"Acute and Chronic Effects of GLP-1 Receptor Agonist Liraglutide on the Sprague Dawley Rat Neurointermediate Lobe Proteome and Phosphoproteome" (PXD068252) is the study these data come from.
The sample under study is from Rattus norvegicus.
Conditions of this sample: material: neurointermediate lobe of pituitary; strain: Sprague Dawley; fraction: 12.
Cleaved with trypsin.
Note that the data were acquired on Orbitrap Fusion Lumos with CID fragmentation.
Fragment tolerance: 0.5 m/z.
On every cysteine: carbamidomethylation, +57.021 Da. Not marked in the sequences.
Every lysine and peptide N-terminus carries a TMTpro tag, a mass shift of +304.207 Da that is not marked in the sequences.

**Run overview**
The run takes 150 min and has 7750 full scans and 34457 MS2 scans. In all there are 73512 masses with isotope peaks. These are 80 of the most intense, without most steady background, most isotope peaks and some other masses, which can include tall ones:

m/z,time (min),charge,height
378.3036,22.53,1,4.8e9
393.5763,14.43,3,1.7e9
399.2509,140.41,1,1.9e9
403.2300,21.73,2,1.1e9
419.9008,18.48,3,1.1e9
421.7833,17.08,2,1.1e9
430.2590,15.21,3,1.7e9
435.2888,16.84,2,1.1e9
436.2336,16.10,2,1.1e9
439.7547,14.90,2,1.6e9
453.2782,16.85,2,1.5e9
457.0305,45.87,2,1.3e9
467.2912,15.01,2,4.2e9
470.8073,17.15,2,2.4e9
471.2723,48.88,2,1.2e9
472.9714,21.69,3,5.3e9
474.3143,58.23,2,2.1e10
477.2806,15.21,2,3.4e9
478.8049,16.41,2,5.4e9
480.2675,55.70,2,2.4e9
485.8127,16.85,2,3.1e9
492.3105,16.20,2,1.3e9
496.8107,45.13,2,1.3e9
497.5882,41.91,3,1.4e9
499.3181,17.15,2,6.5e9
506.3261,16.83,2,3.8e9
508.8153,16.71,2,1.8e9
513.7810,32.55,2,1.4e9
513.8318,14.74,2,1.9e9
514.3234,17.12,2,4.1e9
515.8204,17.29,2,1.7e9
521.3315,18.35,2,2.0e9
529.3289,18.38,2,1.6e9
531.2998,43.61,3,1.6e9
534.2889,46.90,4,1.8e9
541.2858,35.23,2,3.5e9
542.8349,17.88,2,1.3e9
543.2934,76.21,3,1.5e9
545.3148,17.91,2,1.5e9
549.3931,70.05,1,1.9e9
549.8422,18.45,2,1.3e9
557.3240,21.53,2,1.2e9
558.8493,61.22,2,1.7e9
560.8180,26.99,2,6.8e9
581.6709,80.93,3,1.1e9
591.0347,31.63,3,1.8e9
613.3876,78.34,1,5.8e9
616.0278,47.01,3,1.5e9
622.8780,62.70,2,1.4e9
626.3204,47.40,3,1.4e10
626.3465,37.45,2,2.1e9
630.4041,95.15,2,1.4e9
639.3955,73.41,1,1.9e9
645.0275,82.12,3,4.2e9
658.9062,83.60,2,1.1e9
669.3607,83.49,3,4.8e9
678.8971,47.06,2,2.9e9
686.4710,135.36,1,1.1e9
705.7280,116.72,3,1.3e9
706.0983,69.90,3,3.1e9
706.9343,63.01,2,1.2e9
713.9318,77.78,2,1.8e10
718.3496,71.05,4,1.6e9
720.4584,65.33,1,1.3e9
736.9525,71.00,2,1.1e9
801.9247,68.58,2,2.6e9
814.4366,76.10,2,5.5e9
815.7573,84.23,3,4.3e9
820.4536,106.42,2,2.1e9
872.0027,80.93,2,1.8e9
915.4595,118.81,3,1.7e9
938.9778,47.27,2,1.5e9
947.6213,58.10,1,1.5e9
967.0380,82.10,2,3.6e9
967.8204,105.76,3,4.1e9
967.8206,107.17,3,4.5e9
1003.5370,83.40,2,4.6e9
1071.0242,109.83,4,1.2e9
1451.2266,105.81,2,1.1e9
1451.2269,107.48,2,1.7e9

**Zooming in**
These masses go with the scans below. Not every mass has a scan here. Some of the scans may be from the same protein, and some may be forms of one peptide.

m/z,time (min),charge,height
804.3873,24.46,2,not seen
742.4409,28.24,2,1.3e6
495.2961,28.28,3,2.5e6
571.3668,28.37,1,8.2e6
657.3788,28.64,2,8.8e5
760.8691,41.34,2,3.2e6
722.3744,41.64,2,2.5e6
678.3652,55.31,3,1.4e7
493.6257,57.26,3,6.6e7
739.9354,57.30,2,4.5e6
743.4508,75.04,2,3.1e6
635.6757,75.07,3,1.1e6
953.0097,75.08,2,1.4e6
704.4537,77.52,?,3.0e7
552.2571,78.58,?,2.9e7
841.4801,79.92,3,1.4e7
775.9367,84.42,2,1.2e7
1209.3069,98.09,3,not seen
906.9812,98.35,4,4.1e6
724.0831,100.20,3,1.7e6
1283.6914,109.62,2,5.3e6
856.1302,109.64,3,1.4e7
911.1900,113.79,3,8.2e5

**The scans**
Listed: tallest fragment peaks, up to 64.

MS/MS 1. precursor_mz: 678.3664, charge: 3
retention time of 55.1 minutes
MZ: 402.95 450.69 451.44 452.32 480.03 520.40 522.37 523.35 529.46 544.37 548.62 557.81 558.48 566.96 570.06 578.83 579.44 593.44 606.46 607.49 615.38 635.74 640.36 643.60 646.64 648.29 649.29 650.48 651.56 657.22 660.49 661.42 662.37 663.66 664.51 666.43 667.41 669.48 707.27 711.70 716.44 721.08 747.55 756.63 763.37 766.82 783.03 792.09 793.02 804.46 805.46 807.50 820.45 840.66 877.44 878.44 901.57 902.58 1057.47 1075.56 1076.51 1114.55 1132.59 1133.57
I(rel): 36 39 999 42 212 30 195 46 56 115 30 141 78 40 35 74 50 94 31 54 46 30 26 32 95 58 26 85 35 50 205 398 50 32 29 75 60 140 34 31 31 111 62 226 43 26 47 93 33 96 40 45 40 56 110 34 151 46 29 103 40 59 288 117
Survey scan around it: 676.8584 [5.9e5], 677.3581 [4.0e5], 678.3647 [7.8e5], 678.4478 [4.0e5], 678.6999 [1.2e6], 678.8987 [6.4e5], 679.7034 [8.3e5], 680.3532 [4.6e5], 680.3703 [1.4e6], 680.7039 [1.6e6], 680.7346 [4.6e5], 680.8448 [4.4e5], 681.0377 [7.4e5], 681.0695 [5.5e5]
Candidate: DEVDGGPTGPPGGAAK
Est. probability: 0.99
Alternatives: none
From: Cell cycle control protein 50A (Tmem30a, Q6AY41)
Peak identities: 451.44 y1+ | 452.32 y1+ isotope | 480.03 y8++ | 522.37 y2+ | 523.35 y2+ isotope | 557.81 b9-H2O++ | 578.83 y10++ | 593.44 y3+ | 607.49 y11++ | 615.38 b10++ | 648.29 b3+ | 649.29 b3+ isotope | 650.48 y4+ | 651.56 y4+ isotope | 721.08 b13++ | 756.63 b14++ | 763.37 b4+ | 792.09 b15++ | 804.46 y6+ | 805.46 y6+ isotope | 807.50 y15++ | 820.45 b5+ | 877.44 b6+ | 878.44 b6+ isotope | 901.57 y7+ | 902.58 y7+ isotope | 1075.56 b8+ | 1076.51 b8+ isotope | 1114.55 b9-H2O+ | 1132.59 b9+ | 1133.57 b9+ isotope

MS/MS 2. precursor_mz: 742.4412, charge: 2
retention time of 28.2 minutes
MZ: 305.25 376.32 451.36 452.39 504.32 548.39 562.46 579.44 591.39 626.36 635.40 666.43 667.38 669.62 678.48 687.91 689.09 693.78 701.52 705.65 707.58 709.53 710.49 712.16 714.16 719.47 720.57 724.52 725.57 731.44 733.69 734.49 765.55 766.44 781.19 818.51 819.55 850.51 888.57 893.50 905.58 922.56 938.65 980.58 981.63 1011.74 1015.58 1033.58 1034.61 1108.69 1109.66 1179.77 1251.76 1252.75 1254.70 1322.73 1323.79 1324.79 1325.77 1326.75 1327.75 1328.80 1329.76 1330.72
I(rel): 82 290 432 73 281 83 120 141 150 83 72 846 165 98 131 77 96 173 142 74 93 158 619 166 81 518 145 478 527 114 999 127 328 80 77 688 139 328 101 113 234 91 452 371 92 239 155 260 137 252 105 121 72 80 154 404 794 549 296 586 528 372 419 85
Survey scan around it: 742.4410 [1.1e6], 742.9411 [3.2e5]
Candidate: AQSQVSQK
Est. probability: 0.99
Alternatives: none
From: Phosphatidylinositol 4-phosphate 3-kinase C2 domain-containing subunit alpha (Pik3c2a, D3ZTF6)
Peak identities: 376.32 b1+ | 451.36 y1+ | 452.39 y1+ isotope | 504.32 b2+ | 562.46 y2-NH3+ | 579.44 y2+ | 591.39 b3+ | 666.43 y3+ | 667.38 y3+ isotope | 701.52 b4-H2O+ | 719.47 b4+ | 720.57 b4+ isotope | 733.69 p-H2O++ | 765.55 y4+ | 766.44 y4+ isotope | 818.51 b5+ | 819.55 b5+ isotope | 888.57 b6-NH3+ | 893.50 y5+ | 905.58 b6+ | 980.58 y6+ | 981.63 y6+ isotope | 1015.58 b7-H2O+ | 1033.58 b7+ | 1034.61 b7+ isotope | 1108.69 y7+ | 1109.66 y7+ isotope

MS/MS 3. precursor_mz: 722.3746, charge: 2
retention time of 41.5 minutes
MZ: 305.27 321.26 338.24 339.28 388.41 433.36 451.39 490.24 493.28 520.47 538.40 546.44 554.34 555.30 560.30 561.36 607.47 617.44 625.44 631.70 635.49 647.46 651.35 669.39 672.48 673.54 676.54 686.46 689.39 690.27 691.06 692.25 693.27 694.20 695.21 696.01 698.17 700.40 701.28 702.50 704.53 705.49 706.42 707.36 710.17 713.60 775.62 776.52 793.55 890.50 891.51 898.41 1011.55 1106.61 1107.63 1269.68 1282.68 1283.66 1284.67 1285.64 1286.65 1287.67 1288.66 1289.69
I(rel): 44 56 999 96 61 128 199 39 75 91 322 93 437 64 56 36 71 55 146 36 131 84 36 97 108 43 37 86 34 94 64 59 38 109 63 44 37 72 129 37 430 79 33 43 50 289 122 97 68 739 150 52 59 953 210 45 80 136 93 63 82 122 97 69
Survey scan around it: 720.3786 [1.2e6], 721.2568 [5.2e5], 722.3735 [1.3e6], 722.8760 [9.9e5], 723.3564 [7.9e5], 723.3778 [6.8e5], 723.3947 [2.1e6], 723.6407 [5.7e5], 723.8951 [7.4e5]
Candidate: QITQN[+0.9840]TDYR
Est. probability: 0.99
Alternatives: none
From: Golgi apparatus protein 1 (Glg1, Q62638)
Peak identities: 321.26 y2-NH3+ | 338.24 y2+ | 433.36 b1+ | 546.44 b2+ | 554.34 y4+ | 555.30 y4+ isotope | 647.46 b3+ | 651.35 y5-H2O+ | 669.39 y5+ | 713.60 p-H2O++ | 775.62 b4+ | 890.50 b5+ | 891.51 b5+ isotope | 898.41 y7+ | 1011.55 y8+ | 1106.61 b7+ | 1107.63 b7+ isotope | 1269.68 b8+

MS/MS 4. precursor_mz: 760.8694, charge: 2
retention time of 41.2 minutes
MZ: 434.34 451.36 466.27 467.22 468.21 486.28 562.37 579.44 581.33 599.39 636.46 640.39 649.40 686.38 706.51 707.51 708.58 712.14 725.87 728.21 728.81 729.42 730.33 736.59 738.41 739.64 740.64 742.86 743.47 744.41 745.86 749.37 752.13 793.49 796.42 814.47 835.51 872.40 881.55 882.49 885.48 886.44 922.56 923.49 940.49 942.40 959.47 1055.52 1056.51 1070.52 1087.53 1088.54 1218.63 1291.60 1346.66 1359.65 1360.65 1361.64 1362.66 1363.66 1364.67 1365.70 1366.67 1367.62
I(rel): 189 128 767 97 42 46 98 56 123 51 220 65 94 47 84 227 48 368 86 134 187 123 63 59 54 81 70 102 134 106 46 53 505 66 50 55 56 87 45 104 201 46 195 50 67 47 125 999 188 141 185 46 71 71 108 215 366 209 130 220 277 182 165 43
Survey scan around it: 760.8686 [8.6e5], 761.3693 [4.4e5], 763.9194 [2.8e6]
Candidate: EQSGSFDYQR
Est. probability: 0.99
Alternatives: none
From: DENN domain containing 1A (Dennd1a, A0ABK0LPF5)
Peak identities: 434.34 b1+ | 466.27 y3+ | 467.22 y3+ isotope | 562.37 b2+ | 581.33 y4+ | 649.40 b3+ | 706.51 b4+ | 752.13 p-H2O++ | 793.49 b5+ | 872.40 y7+ | 922.56 b6-H2O+ | 940.49 b6+ | 942.40 y8-NH3+ | 959.47 y8+ | 1055.52 b7+ | 1056.51 b7+ isotope | 1070.52 y9-NH3+ | 1087.53 y9+ | 1088.54 y9+ isotope | 1218.63 b8+ | 1346.66 b9+

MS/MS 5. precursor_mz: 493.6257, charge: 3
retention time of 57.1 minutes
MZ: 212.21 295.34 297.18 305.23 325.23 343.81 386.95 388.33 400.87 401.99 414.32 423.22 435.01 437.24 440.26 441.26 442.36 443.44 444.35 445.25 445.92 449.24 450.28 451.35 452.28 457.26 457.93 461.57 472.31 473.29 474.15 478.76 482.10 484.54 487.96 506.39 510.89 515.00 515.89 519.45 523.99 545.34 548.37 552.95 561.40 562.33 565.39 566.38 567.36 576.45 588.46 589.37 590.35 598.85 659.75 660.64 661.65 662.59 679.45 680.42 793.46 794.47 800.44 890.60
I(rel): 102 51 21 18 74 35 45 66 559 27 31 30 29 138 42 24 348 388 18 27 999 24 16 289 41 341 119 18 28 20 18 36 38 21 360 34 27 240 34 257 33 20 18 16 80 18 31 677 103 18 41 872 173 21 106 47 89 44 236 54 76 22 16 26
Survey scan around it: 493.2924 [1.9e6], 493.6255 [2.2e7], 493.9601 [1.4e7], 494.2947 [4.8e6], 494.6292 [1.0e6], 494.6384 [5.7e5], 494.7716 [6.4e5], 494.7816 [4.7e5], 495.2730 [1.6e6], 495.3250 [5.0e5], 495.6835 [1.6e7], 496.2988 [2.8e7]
Candidate: HFPNIDK
Est. probability: 0.99
Alternatives: none
From: Cytoplasmic dynein 1 heavy chain 1 (Dync1h1, P38650)
Peak identities: 400.87 b4++ | 414.32 a1+ | 437.24 y5-NH3++ or y5-H2O++ | 442.36 b1+ | 445.92 y5++ | 451.35 y1+ | 452.28 y1+ isotope | 457.26 b5++ | 487.96 p-H2O+++ | 515.00 b6++ | 519.45 y6++ | 561.40 a2+ | 566.38 y2+ | 567.36 y2+ isotope | 589.37 b2+ | 590.35 b2+ isotope | 679.45 y3+ | 680.42 y3+ isotope | 793.46 y4+ | 794.47 y4+ isotope | 800.44 b4+ | 890.60 y5+

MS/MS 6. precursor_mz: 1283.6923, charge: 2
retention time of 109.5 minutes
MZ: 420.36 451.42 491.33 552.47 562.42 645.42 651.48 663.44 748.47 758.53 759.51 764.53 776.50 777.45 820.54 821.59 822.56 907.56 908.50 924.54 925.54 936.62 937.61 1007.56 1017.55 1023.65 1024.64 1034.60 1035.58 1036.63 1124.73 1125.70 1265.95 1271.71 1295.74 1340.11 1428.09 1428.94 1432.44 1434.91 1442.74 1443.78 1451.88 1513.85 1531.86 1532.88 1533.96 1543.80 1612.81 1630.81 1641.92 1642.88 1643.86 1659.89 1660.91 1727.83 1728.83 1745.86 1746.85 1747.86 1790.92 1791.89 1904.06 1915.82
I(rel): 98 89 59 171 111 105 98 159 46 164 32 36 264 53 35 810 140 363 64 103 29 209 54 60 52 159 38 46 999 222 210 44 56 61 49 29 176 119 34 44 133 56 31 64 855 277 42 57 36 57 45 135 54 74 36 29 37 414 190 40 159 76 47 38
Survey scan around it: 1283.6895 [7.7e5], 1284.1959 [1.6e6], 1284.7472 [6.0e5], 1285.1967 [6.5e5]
Candidate: DAATIMQPYFTSN[+0.9840]GLVTK
Est. probability: 0.99
Alternatives: none
From: Cytoplasmic dynein 1 heavy chain 1 (Dync1h1, P38650)
Peak identities: 420.36 b1+ | 451.42 y1+ | 491.33 b2+ | 552.47 y2+ | 562.42 b3+ | 645.42 b4-H2O+ | 651.48 y3+ | 663.44 b4+ | 748.47 a5+ | 758.53 b5-H2O+ | 764.53 y4+ | 776.50 b5+ | 777.45 b5+ isotope | 821.59 y5+ | 822.56 y5+ isotope | 907.56 b6+ | 908.50 b6+ isotope | 936.62 y6+ | 937.61 y6+ isotope | 1007.56 a7+ | 1017.55 b7-H2O+ | 1023.65 y7+ | 1024.64 y7+ isotope | 1035.58 b7+ | 1036.63 b7+ isotope | 1124.73 y8+ | 1125.70 y8+ isotope | 1271.71 y9+ | 1295.74 b9+ | 1434.91 y10+ | 1442.74 b10+ | 1443.78 b10+ isotope | 1513.85 y11-H2O+ | 1531.86 y11+ | 1532.88 y11+ isotope | 1543.80 b11+ | 1612.81 b12-H2O+ | 1630.81 b12+ | 1641.92 y12-H2O+ | 1642.88 y12-NH3+ | 1643.86 y12-NH3+ isotope | 1659.89 y12+ | 1660.91 y12+ isotope | 1727.83 b13-H2O+ | 1728.83 b13-NH3+ | 1745.86 b13+ | 1746.85 b13+ isotope | 1790.92 y13+ | 1791.89 y13+ isotope | 1904.06 y14+

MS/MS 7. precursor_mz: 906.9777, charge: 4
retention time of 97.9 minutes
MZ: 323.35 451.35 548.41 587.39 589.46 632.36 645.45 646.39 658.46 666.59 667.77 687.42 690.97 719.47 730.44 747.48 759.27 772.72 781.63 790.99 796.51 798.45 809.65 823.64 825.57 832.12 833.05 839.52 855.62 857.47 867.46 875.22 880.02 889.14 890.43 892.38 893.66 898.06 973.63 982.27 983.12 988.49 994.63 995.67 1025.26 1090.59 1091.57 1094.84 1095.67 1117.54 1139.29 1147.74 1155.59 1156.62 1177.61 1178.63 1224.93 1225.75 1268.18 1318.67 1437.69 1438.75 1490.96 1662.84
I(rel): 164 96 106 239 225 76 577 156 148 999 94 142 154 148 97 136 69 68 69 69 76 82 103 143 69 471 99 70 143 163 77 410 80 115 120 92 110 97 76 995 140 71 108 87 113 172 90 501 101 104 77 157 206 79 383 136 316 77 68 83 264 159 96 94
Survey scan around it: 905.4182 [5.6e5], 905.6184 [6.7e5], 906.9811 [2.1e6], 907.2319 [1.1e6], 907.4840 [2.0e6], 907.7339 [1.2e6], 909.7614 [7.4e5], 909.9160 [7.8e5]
Candidate: GPQPNYESPYPGAPTFGTQPGPPQPLPPK
Est. probability: 0.99
Alternatives: none
From: SEC24 homolog C, COPII coat complex component (Sec24c, A0A0G2K626)
Peak identities: 323.35 y3++ | 451.35 y1+ | 548.41 y2+ | 587.39 b3+ | 589.46 y8++ or b8++ | 645.45 y3+ | 646.39 y3+ isotope | 666.59 y10++ | 719.47 b10++ | 730.44 y11++ | 796.51 b12++ | 798.45 b5+ | 809.65 y13++ | 832.12 b13++ | 855.62 y5+ | 982.27 y16++ | 1090.59 b7+ | 1091.57 b7+ isotope | 1094.84 y19++ | 1147.74 b19++ | 1177.61 b8+ | 1178.63 b8+ isotope | 1224.93 y21++ or b21++ | 1268.18 y22++ | 1437.69 b10+ | 1438.75 b10+ isotope | 1490.96 b26++ | 1662.84 b13+

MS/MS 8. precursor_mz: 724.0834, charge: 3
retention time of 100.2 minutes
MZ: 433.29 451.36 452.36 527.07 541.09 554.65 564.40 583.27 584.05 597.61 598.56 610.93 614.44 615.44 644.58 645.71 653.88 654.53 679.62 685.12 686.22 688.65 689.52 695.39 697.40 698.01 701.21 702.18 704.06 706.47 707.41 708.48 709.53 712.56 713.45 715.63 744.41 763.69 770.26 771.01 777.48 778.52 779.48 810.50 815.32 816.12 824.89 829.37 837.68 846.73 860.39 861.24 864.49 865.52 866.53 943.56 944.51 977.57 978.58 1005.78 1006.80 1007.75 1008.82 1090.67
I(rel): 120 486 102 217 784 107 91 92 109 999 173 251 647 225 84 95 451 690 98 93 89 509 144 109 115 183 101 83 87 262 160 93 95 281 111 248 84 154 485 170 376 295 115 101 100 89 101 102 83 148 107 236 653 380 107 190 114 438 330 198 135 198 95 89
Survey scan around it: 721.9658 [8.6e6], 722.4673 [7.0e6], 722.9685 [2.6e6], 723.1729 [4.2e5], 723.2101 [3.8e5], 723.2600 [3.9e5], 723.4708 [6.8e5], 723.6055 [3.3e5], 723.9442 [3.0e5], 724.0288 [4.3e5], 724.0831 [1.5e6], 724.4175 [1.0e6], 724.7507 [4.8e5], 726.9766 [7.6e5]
Candidate: QPLWNHLLSYYK
Est. probability: 0.99
Alternatives: none
From: Regulator of nonsense transcripts 1 (Upf1, A0A0U1RS25)
Peak identities: 433.29 b1+ or y1-H2O+ | 451.36 y1+ | 452.36 y1+ isotope | 541.09 b6++ | 597.61 b7++ | 614.44 y2+ | 653.88 b8++ | 688.65 b9-H2O++ | 697.40 b9++ | 777.48 y3+ | 864.49 y4+ | 865.52 y4+ isotope | 943.56 b5+ | 944.51 b5+ isotope | 977.57 y5+ | 978.58 y5+ isotope | 1090.67 y6+

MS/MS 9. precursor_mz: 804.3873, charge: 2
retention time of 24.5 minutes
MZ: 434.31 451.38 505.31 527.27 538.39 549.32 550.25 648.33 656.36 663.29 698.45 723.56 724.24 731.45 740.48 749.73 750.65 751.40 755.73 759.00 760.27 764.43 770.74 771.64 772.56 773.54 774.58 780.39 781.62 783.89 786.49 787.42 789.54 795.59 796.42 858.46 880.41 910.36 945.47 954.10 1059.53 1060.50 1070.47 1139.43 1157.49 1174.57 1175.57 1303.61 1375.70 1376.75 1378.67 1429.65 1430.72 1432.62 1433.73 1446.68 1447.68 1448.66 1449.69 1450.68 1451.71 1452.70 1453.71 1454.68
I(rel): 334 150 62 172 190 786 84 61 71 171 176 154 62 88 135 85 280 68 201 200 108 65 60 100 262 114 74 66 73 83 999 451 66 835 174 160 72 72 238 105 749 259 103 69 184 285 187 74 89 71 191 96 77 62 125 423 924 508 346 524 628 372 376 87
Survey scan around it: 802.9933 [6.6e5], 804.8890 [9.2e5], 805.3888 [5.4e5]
Candidate: EDNSCCSK
Est. probability: 0.99
Alternatives: none
From: Ubiquitin carboxyl-terminal hydrolase 54 (Usp54, Q6IE24)
Peak identities: 434.31 b1+ | 451.38 y1+ | 538.39 y2+ | 549.32 b2+ | 550.25 b2+ isotope | 663.29 b3+ | 698.45 y3+ | 795.59 p-H2O++ | 858.46 y4+ | 910.36 b5+ | 945.47 y5+ | 1059.53 y6+ | 1060.50 y6+ isotope | 1070.47 b6+ | 1139.43 b7-H2O+ | 1157.49 b7+ | 1174.57 y7+ | 1175.57 y7+ isotope

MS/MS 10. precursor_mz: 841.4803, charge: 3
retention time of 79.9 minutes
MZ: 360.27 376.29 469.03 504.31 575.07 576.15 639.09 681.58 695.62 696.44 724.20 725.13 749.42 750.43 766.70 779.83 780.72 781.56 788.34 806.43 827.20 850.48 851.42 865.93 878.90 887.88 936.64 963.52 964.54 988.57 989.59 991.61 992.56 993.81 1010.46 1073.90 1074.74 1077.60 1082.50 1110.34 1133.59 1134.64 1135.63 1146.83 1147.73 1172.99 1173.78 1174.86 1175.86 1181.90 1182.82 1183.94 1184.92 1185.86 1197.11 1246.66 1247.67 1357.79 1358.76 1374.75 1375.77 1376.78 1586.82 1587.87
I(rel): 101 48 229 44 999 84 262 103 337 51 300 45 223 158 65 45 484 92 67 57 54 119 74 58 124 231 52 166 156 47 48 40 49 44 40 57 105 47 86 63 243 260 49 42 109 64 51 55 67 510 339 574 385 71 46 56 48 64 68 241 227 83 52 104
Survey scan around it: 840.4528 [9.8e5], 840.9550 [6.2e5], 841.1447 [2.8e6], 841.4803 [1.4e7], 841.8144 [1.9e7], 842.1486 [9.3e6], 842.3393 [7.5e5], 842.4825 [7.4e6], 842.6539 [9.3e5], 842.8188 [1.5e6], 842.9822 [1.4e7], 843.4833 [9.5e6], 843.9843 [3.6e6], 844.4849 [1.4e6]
Candidate: AGAKPDQIGIITPYEGQR
Est. probability: 0.99
Alternatives: none
From: Regulator of nonsense transcripts 1 (Upf1, A0A0U1RS25)
Peak identities: 360.27 y3+ | 376.29 b1+ | 469.03 b4++ | 504.31 b3+ | 575.07 b6++ | 639.09 b7++ | 695.62 b8++ | 724.20 b9++ | 749.42 y6+ | 780.72 b10++ | 850.48 y7+ | 851.42 y7+ isotope | 878.90 b12-H2O++ or b12-NH3++ | 887.88 b12++ | 936.64 b4+ | 963.52 y8+ | 1082.50 b15++ | 1133.59 y10+ | 1174.86 b17++ | 1246.66 y11+ | 1247.67 y11+ isotope | 1357.79 y12-NH3+ | 1358.76 y12-NH3+ isotope | 1374.75 y12+ | 1375.77 y12+ isotope | 1586.82 y14+

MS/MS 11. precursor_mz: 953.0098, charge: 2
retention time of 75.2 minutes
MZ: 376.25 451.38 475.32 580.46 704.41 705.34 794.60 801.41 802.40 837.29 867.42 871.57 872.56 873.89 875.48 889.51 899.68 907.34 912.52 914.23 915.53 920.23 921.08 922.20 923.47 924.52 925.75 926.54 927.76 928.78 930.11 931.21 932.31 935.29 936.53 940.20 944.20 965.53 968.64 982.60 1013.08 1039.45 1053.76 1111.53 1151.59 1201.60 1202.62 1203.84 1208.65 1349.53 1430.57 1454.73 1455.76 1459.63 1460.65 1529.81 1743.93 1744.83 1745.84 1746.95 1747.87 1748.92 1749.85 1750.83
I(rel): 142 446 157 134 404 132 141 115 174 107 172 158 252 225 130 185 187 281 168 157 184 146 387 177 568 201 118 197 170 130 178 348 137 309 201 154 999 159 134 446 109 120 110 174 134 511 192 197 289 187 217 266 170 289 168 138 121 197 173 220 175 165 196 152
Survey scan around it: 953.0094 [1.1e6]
Candidate: AVNDYDETLEK
Est. probability: 0.99
Alternatives: none
From: Intraflagellar transport protein 70B (Ift70b, B2RYD6)
Peak identities: 376.25 b1+ | 451.38 y1+ | 475.32 b2+ | 580.46 y2+ | 704.41 b4+ | 705.34 b4+ isotope | 794.60 y4+ | 867.42 b5+ | 923.47 y5+ | 924.52 y5+ isotope | 944.20 p-H2O++ | 965.53 b6-NH3+ | 982.60 b6+ | 1111.53 b7+ | 1201.60 y7+ | 1202.62 y7+ isotope | 1430.57 y9+ | 1454.73 b10+ | 1455.76 b10+ isotope | 1529.81 y10+

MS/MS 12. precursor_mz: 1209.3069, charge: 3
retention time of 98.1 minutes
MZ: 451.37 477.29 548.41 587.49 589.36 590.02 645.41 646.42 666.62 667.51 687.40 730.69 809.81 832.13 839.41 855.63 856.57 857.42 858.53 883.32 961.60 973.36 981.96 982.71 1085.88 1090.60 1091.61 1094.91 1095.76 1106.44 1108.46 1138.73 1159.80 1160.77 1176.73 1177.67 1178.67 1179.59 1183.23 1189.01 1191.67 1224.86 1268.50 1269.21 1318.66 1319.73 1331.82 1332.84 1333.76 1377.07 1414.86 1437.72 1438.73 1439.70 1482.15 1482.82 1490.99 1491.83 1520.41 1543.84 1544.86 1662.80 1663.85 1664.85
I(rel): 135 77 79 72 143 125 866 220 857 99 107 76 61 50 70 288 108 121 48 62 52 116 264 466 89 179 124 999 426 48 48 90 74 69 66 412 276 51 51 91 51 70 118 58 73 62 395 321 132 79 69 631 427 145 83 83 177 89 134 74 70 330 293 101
Candidate: GPQPNYESPYPGAPTFGTQPGPPQPLPPK isolated at M+1
Est. probability: 0.95
Alternatives: none
From: SEC24 homolog C, COPII coat complex component (Sec24c, A0A0G2K626)
Peak identities: 451.37 y1+ | 548.41 y2+ | 587.49 b3+ | 589.36 y8++ or b8++ | 645.41 y3+ | 646.42 y3+ isotope | 666.62 y10++ | 730.69 y11++ | 855.63 y5+ | 856.57 y5+ isotope | 883.32 y14++ | 961.60 b6+ | 981.96 y16++ | 1090.60 b7+ | 1091.61 b7+ isotope | 1094.91 y19++ | 1138.73 b19-H2O++ | 1159.80 y8-H2O+ | 1177.67 y8+ or b8+ | 1268.50 y22++ | 1331.82 y10+ | 1437.72 b10+ | 1438.73 b10+ isotope | 1490.99 b26++ | 1543.84 y12-NH3+ | 1544.86 y12-NH3+ isotope | 1662.80 b13+ | 1663.85 b13+ isotope

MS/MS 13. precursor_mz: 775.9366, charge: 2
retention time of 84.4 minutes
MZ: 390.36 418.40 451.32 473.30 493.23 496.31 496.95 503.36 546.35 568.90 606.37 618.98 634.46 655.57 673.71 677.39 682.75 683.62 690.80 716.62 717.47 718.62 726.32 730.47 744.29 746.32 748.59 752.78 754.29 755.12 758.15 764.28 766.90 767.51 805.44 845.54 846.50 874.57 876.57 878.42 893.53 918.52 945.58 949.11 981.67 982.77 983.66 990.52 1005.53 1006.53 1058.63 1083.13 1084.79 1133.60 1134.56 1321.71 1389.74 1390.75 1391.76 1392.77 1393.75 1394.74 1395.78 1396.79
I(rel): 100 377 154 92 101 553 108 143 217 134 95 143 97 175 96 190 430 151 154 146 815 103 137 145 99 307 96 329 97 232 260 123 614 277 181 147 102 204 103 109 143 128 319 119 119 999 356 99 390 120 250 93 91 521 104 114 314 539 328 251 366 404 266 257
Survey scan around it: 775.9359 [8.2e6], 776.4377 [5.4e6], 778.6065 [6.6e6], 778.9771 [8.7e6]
Candidate: LQSLQALSCAR
Est. probability: 0.99
Alternatives: none
From: Tubulin-specific chaperone E (Tbce, Q5FVQ9)
Peak identities: 390.36 a1+ | 418.40 b1+ | 493.23 y4+ | 503.36 y9++ | 546.35 b2+ | 606.37 y5+ | 677.39 y6+ | 766.90 p-H2O++ | 805.44 y7+ | 874.57 b5+ | 918.52 y8+ | 945.58 b6+ | 1005.53 y9+ | 1006.53 y9+ isotope | 1058.63 b7+ | 1133.60 y10+ | 1134.56 y10+ isotope

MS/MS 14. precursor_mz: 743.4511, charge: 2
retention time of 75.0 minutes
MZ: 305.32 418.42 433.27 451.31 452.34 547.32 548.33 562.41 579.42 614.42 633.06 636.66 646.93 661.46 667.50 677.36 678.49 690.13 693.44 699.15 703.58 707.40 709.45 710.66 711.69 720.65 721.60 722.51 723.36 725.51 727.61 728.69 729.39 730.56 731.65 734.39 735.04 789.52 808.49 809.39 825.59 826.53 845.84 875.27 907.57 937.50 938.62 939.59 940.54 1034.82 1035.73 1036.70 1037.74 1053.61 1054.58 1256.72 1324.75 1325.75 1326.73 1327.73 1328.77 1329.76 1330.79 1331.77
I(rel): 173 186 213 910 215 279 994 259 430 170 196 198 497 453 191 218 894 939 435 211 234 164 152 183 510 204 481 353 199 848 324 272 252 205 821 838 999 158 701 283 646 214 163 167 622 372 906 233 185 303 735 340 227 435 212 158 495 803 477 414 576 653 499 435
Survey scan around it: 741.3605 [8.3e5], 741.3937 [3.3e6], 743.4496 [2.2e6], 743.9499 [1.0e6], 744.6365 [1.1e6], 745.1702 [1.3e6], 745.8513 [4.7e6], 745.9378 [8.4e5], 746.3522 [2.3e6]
Candidate: FPEFLPK
Est. probability: 0.99
Alternatives: none
From: TAR (HIV-1) RNA binding protein 1 (Tarbp1, A0A0G2JYA7)
Peak identities: 433.27 y1-H2O+ | 451.31 y1+ | 548.33 y2+ | 661.46 y3+ | 678.49 b3+ | 734.39 p-H2O++ | 808.49 y4+ | 809.39 y4+ isotope | 825.59 b4+ | 826.53 b4+ isotope | 937.50 y5+ | 938.62 b5+ | 939.59 b5+ isotope | 1034.82 y6+ | 1035.73 b6+ | 1036.70 b6+ isotope

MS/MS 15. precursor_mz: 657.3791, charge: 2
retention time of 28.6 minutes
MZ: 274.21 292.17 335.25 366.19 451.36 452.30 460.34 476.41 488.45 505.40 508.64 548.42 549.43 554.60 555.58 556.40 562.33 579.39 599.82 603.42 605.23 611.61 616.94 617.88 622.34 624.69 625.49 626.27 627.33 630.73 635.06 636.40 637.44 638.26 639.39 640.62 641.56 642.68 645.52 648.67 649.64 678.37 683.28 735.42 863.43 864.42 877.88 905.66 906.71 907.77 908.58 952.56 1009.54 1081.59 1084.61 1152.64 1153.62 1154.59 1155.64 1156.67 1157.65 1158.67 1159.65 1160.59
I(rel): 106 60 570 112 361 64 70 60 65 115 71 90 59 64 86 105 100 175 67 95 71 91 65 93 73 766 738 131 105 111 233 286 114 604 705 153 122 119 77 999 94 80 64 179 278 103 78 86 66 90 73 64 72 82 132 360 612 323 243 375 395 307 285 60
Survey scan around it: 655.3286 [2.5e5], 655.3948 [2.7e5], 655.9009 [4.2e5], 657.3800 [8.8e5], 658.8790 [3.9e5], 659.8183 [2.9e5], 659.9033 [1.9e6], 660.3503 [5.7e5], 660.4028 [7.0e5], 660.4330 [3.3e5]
Candidate: GCGVQGK
Est. probability: 0.50
Alternatives: none
From: ABC-type antigen peptide transporter (Tap2, A6JJE0), if the peptide is right
Peak identities: 451.36 y1+ | 452.30 y1+ isotope | 579.39 b3+ | 636.40 y3+ | 637.44 y3+ isotope | 648.67 p-H2O++ | 678.37 b4+ | 735.42 y4+ | 863.43 b6+ | 864.42 b6+ isotope | 952.56 y6+

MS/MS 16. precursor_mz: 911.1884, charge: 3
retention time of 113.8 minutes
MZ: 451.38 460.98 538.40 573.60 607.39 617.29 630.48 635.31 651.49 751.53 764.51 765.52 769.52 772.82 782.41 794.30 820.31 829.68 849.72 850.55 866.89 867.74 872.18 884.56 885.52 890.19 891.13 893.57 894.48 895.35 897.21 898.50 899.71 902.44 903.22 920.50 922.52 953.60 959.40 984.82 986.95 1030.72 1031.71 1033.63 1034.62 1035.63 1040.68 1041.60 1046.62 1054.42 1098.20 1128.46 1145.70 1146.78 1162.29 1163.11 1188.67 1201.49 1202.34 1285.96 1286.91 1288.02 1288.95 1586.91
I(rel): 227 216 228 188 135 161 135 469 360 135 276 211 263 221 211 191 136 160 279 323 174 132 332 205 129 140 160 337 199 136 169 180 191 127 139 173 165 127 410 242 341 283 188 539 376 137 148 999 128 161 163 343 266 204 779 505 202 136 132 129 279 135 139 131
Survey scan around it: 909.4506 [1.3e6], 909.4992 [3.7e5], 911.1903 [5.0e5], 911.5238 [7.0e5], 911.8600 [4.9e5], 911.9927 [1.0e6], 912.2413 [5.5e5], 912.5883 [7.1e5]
Candidate: ASSGLEALPEVDLPHFIISK
Est. probability: 0.90
Alternatives: none
From: Cyclic AMP-responsive element-binding protein 3-like protein 2 (Creb3l2, Q6QDP7)
Peak identities: 451.38 y1+ | 538.40 y2+ | 573.60 y7++ | 607.39 b4+ | 651.49 y3+ | 764.51 y4+ | 794.30 b13++ | 893.57 y5-H2O+ | 894.48 y5-H2O+ isotope | 920.50 b7+ | 984.82 b16++ | 1030.72 y6-H2O+ | 1033.63 b8+ | 1034.62 b8+ isotope | 1145.70 y7+ | 1146.78 y7+ isotope | 1586.91 b13+

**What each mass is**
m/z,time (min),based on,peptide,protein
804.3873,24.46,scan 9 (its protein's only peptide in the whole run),EDNSCCSK,Usp54 (rests on one peptide)
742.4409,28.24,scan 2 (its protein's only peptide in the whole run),AQSQVSQK,Pik3c2a (rests on one peptide)
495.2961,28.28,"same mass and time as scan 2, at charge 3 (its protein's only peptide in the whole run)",AQSQVSQK,Pik3c2a (rests on one peptide)
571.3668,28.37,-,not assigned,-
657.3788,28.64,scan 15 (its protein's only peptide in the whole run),GCGVQGK (only a guess),"Tap2, if the peptide is right (rests on one peptide)"
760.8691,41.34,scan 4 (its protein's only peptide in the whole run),EQSGSFDYQR,Dennd1a (rests on one peptide)
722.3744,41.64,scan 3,QITQN[+0.9840]TDYR,Glg1
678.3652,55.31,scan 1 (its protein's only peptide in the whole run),DEVDGGPTGPPGGAAK,Tmem30a (rests on one peptide)
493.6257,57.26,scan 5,HFPNIDK,Dync1h1
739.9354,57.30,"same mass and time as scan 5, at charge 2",HFPNIDK,Dync1h1
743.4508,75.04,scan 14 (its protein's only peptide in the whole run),FPEFLPK,Tarbp1 (rests on one peptide)
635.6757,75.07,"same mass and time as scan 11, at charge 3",AVNDYDETLEK,Ift70b
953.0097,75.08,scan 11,AVNDYDETLEK,Ift70b
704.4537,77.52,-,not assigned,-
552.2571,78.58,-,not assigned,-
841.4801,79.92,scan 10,AGAKPDQIGIITPYEGQR,Upf1
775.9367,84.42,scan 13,LQSLQALSCAR,Tbce
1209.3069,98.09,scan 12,GPQPNYESPYPGAPTFGTQPGPPQPLPPK isolated at M+1,Sec24c
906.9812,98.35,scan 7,GPQPNYESPYPGAPTFGTQPGPPQPLPPK,Sec24c
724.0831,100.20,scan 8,QPLWNHLLSYYK,Upf1
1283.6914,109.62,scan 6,DAATIMQPYFTSN[+0.9840]GLVTK,Dync1h1
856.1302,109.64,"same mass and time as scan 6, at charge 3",DAATIMQPYFTSN[+0.9840]GLVTK,Dync1h1
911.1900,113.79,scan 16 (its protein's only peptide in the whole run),ASSGLEALPEVDLPHFIISK,Creb3l2 (rests on one peptide)

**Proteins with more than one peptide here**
- Scans 5 and 6: 2 peptides of Cytoplasmic dynein 1 heavy chain 1 (Dync1h1, P38650). These scans cover residues 2416-2433 and 2855-2861 of its 4644 residues.
- Scans 8 and 10: 2 peptides of Regulator of nonsense transcripts 1 (Upf1, A0A0U1RS25). These scans cover residues 789-806 and 888-899 of its 1124 residues.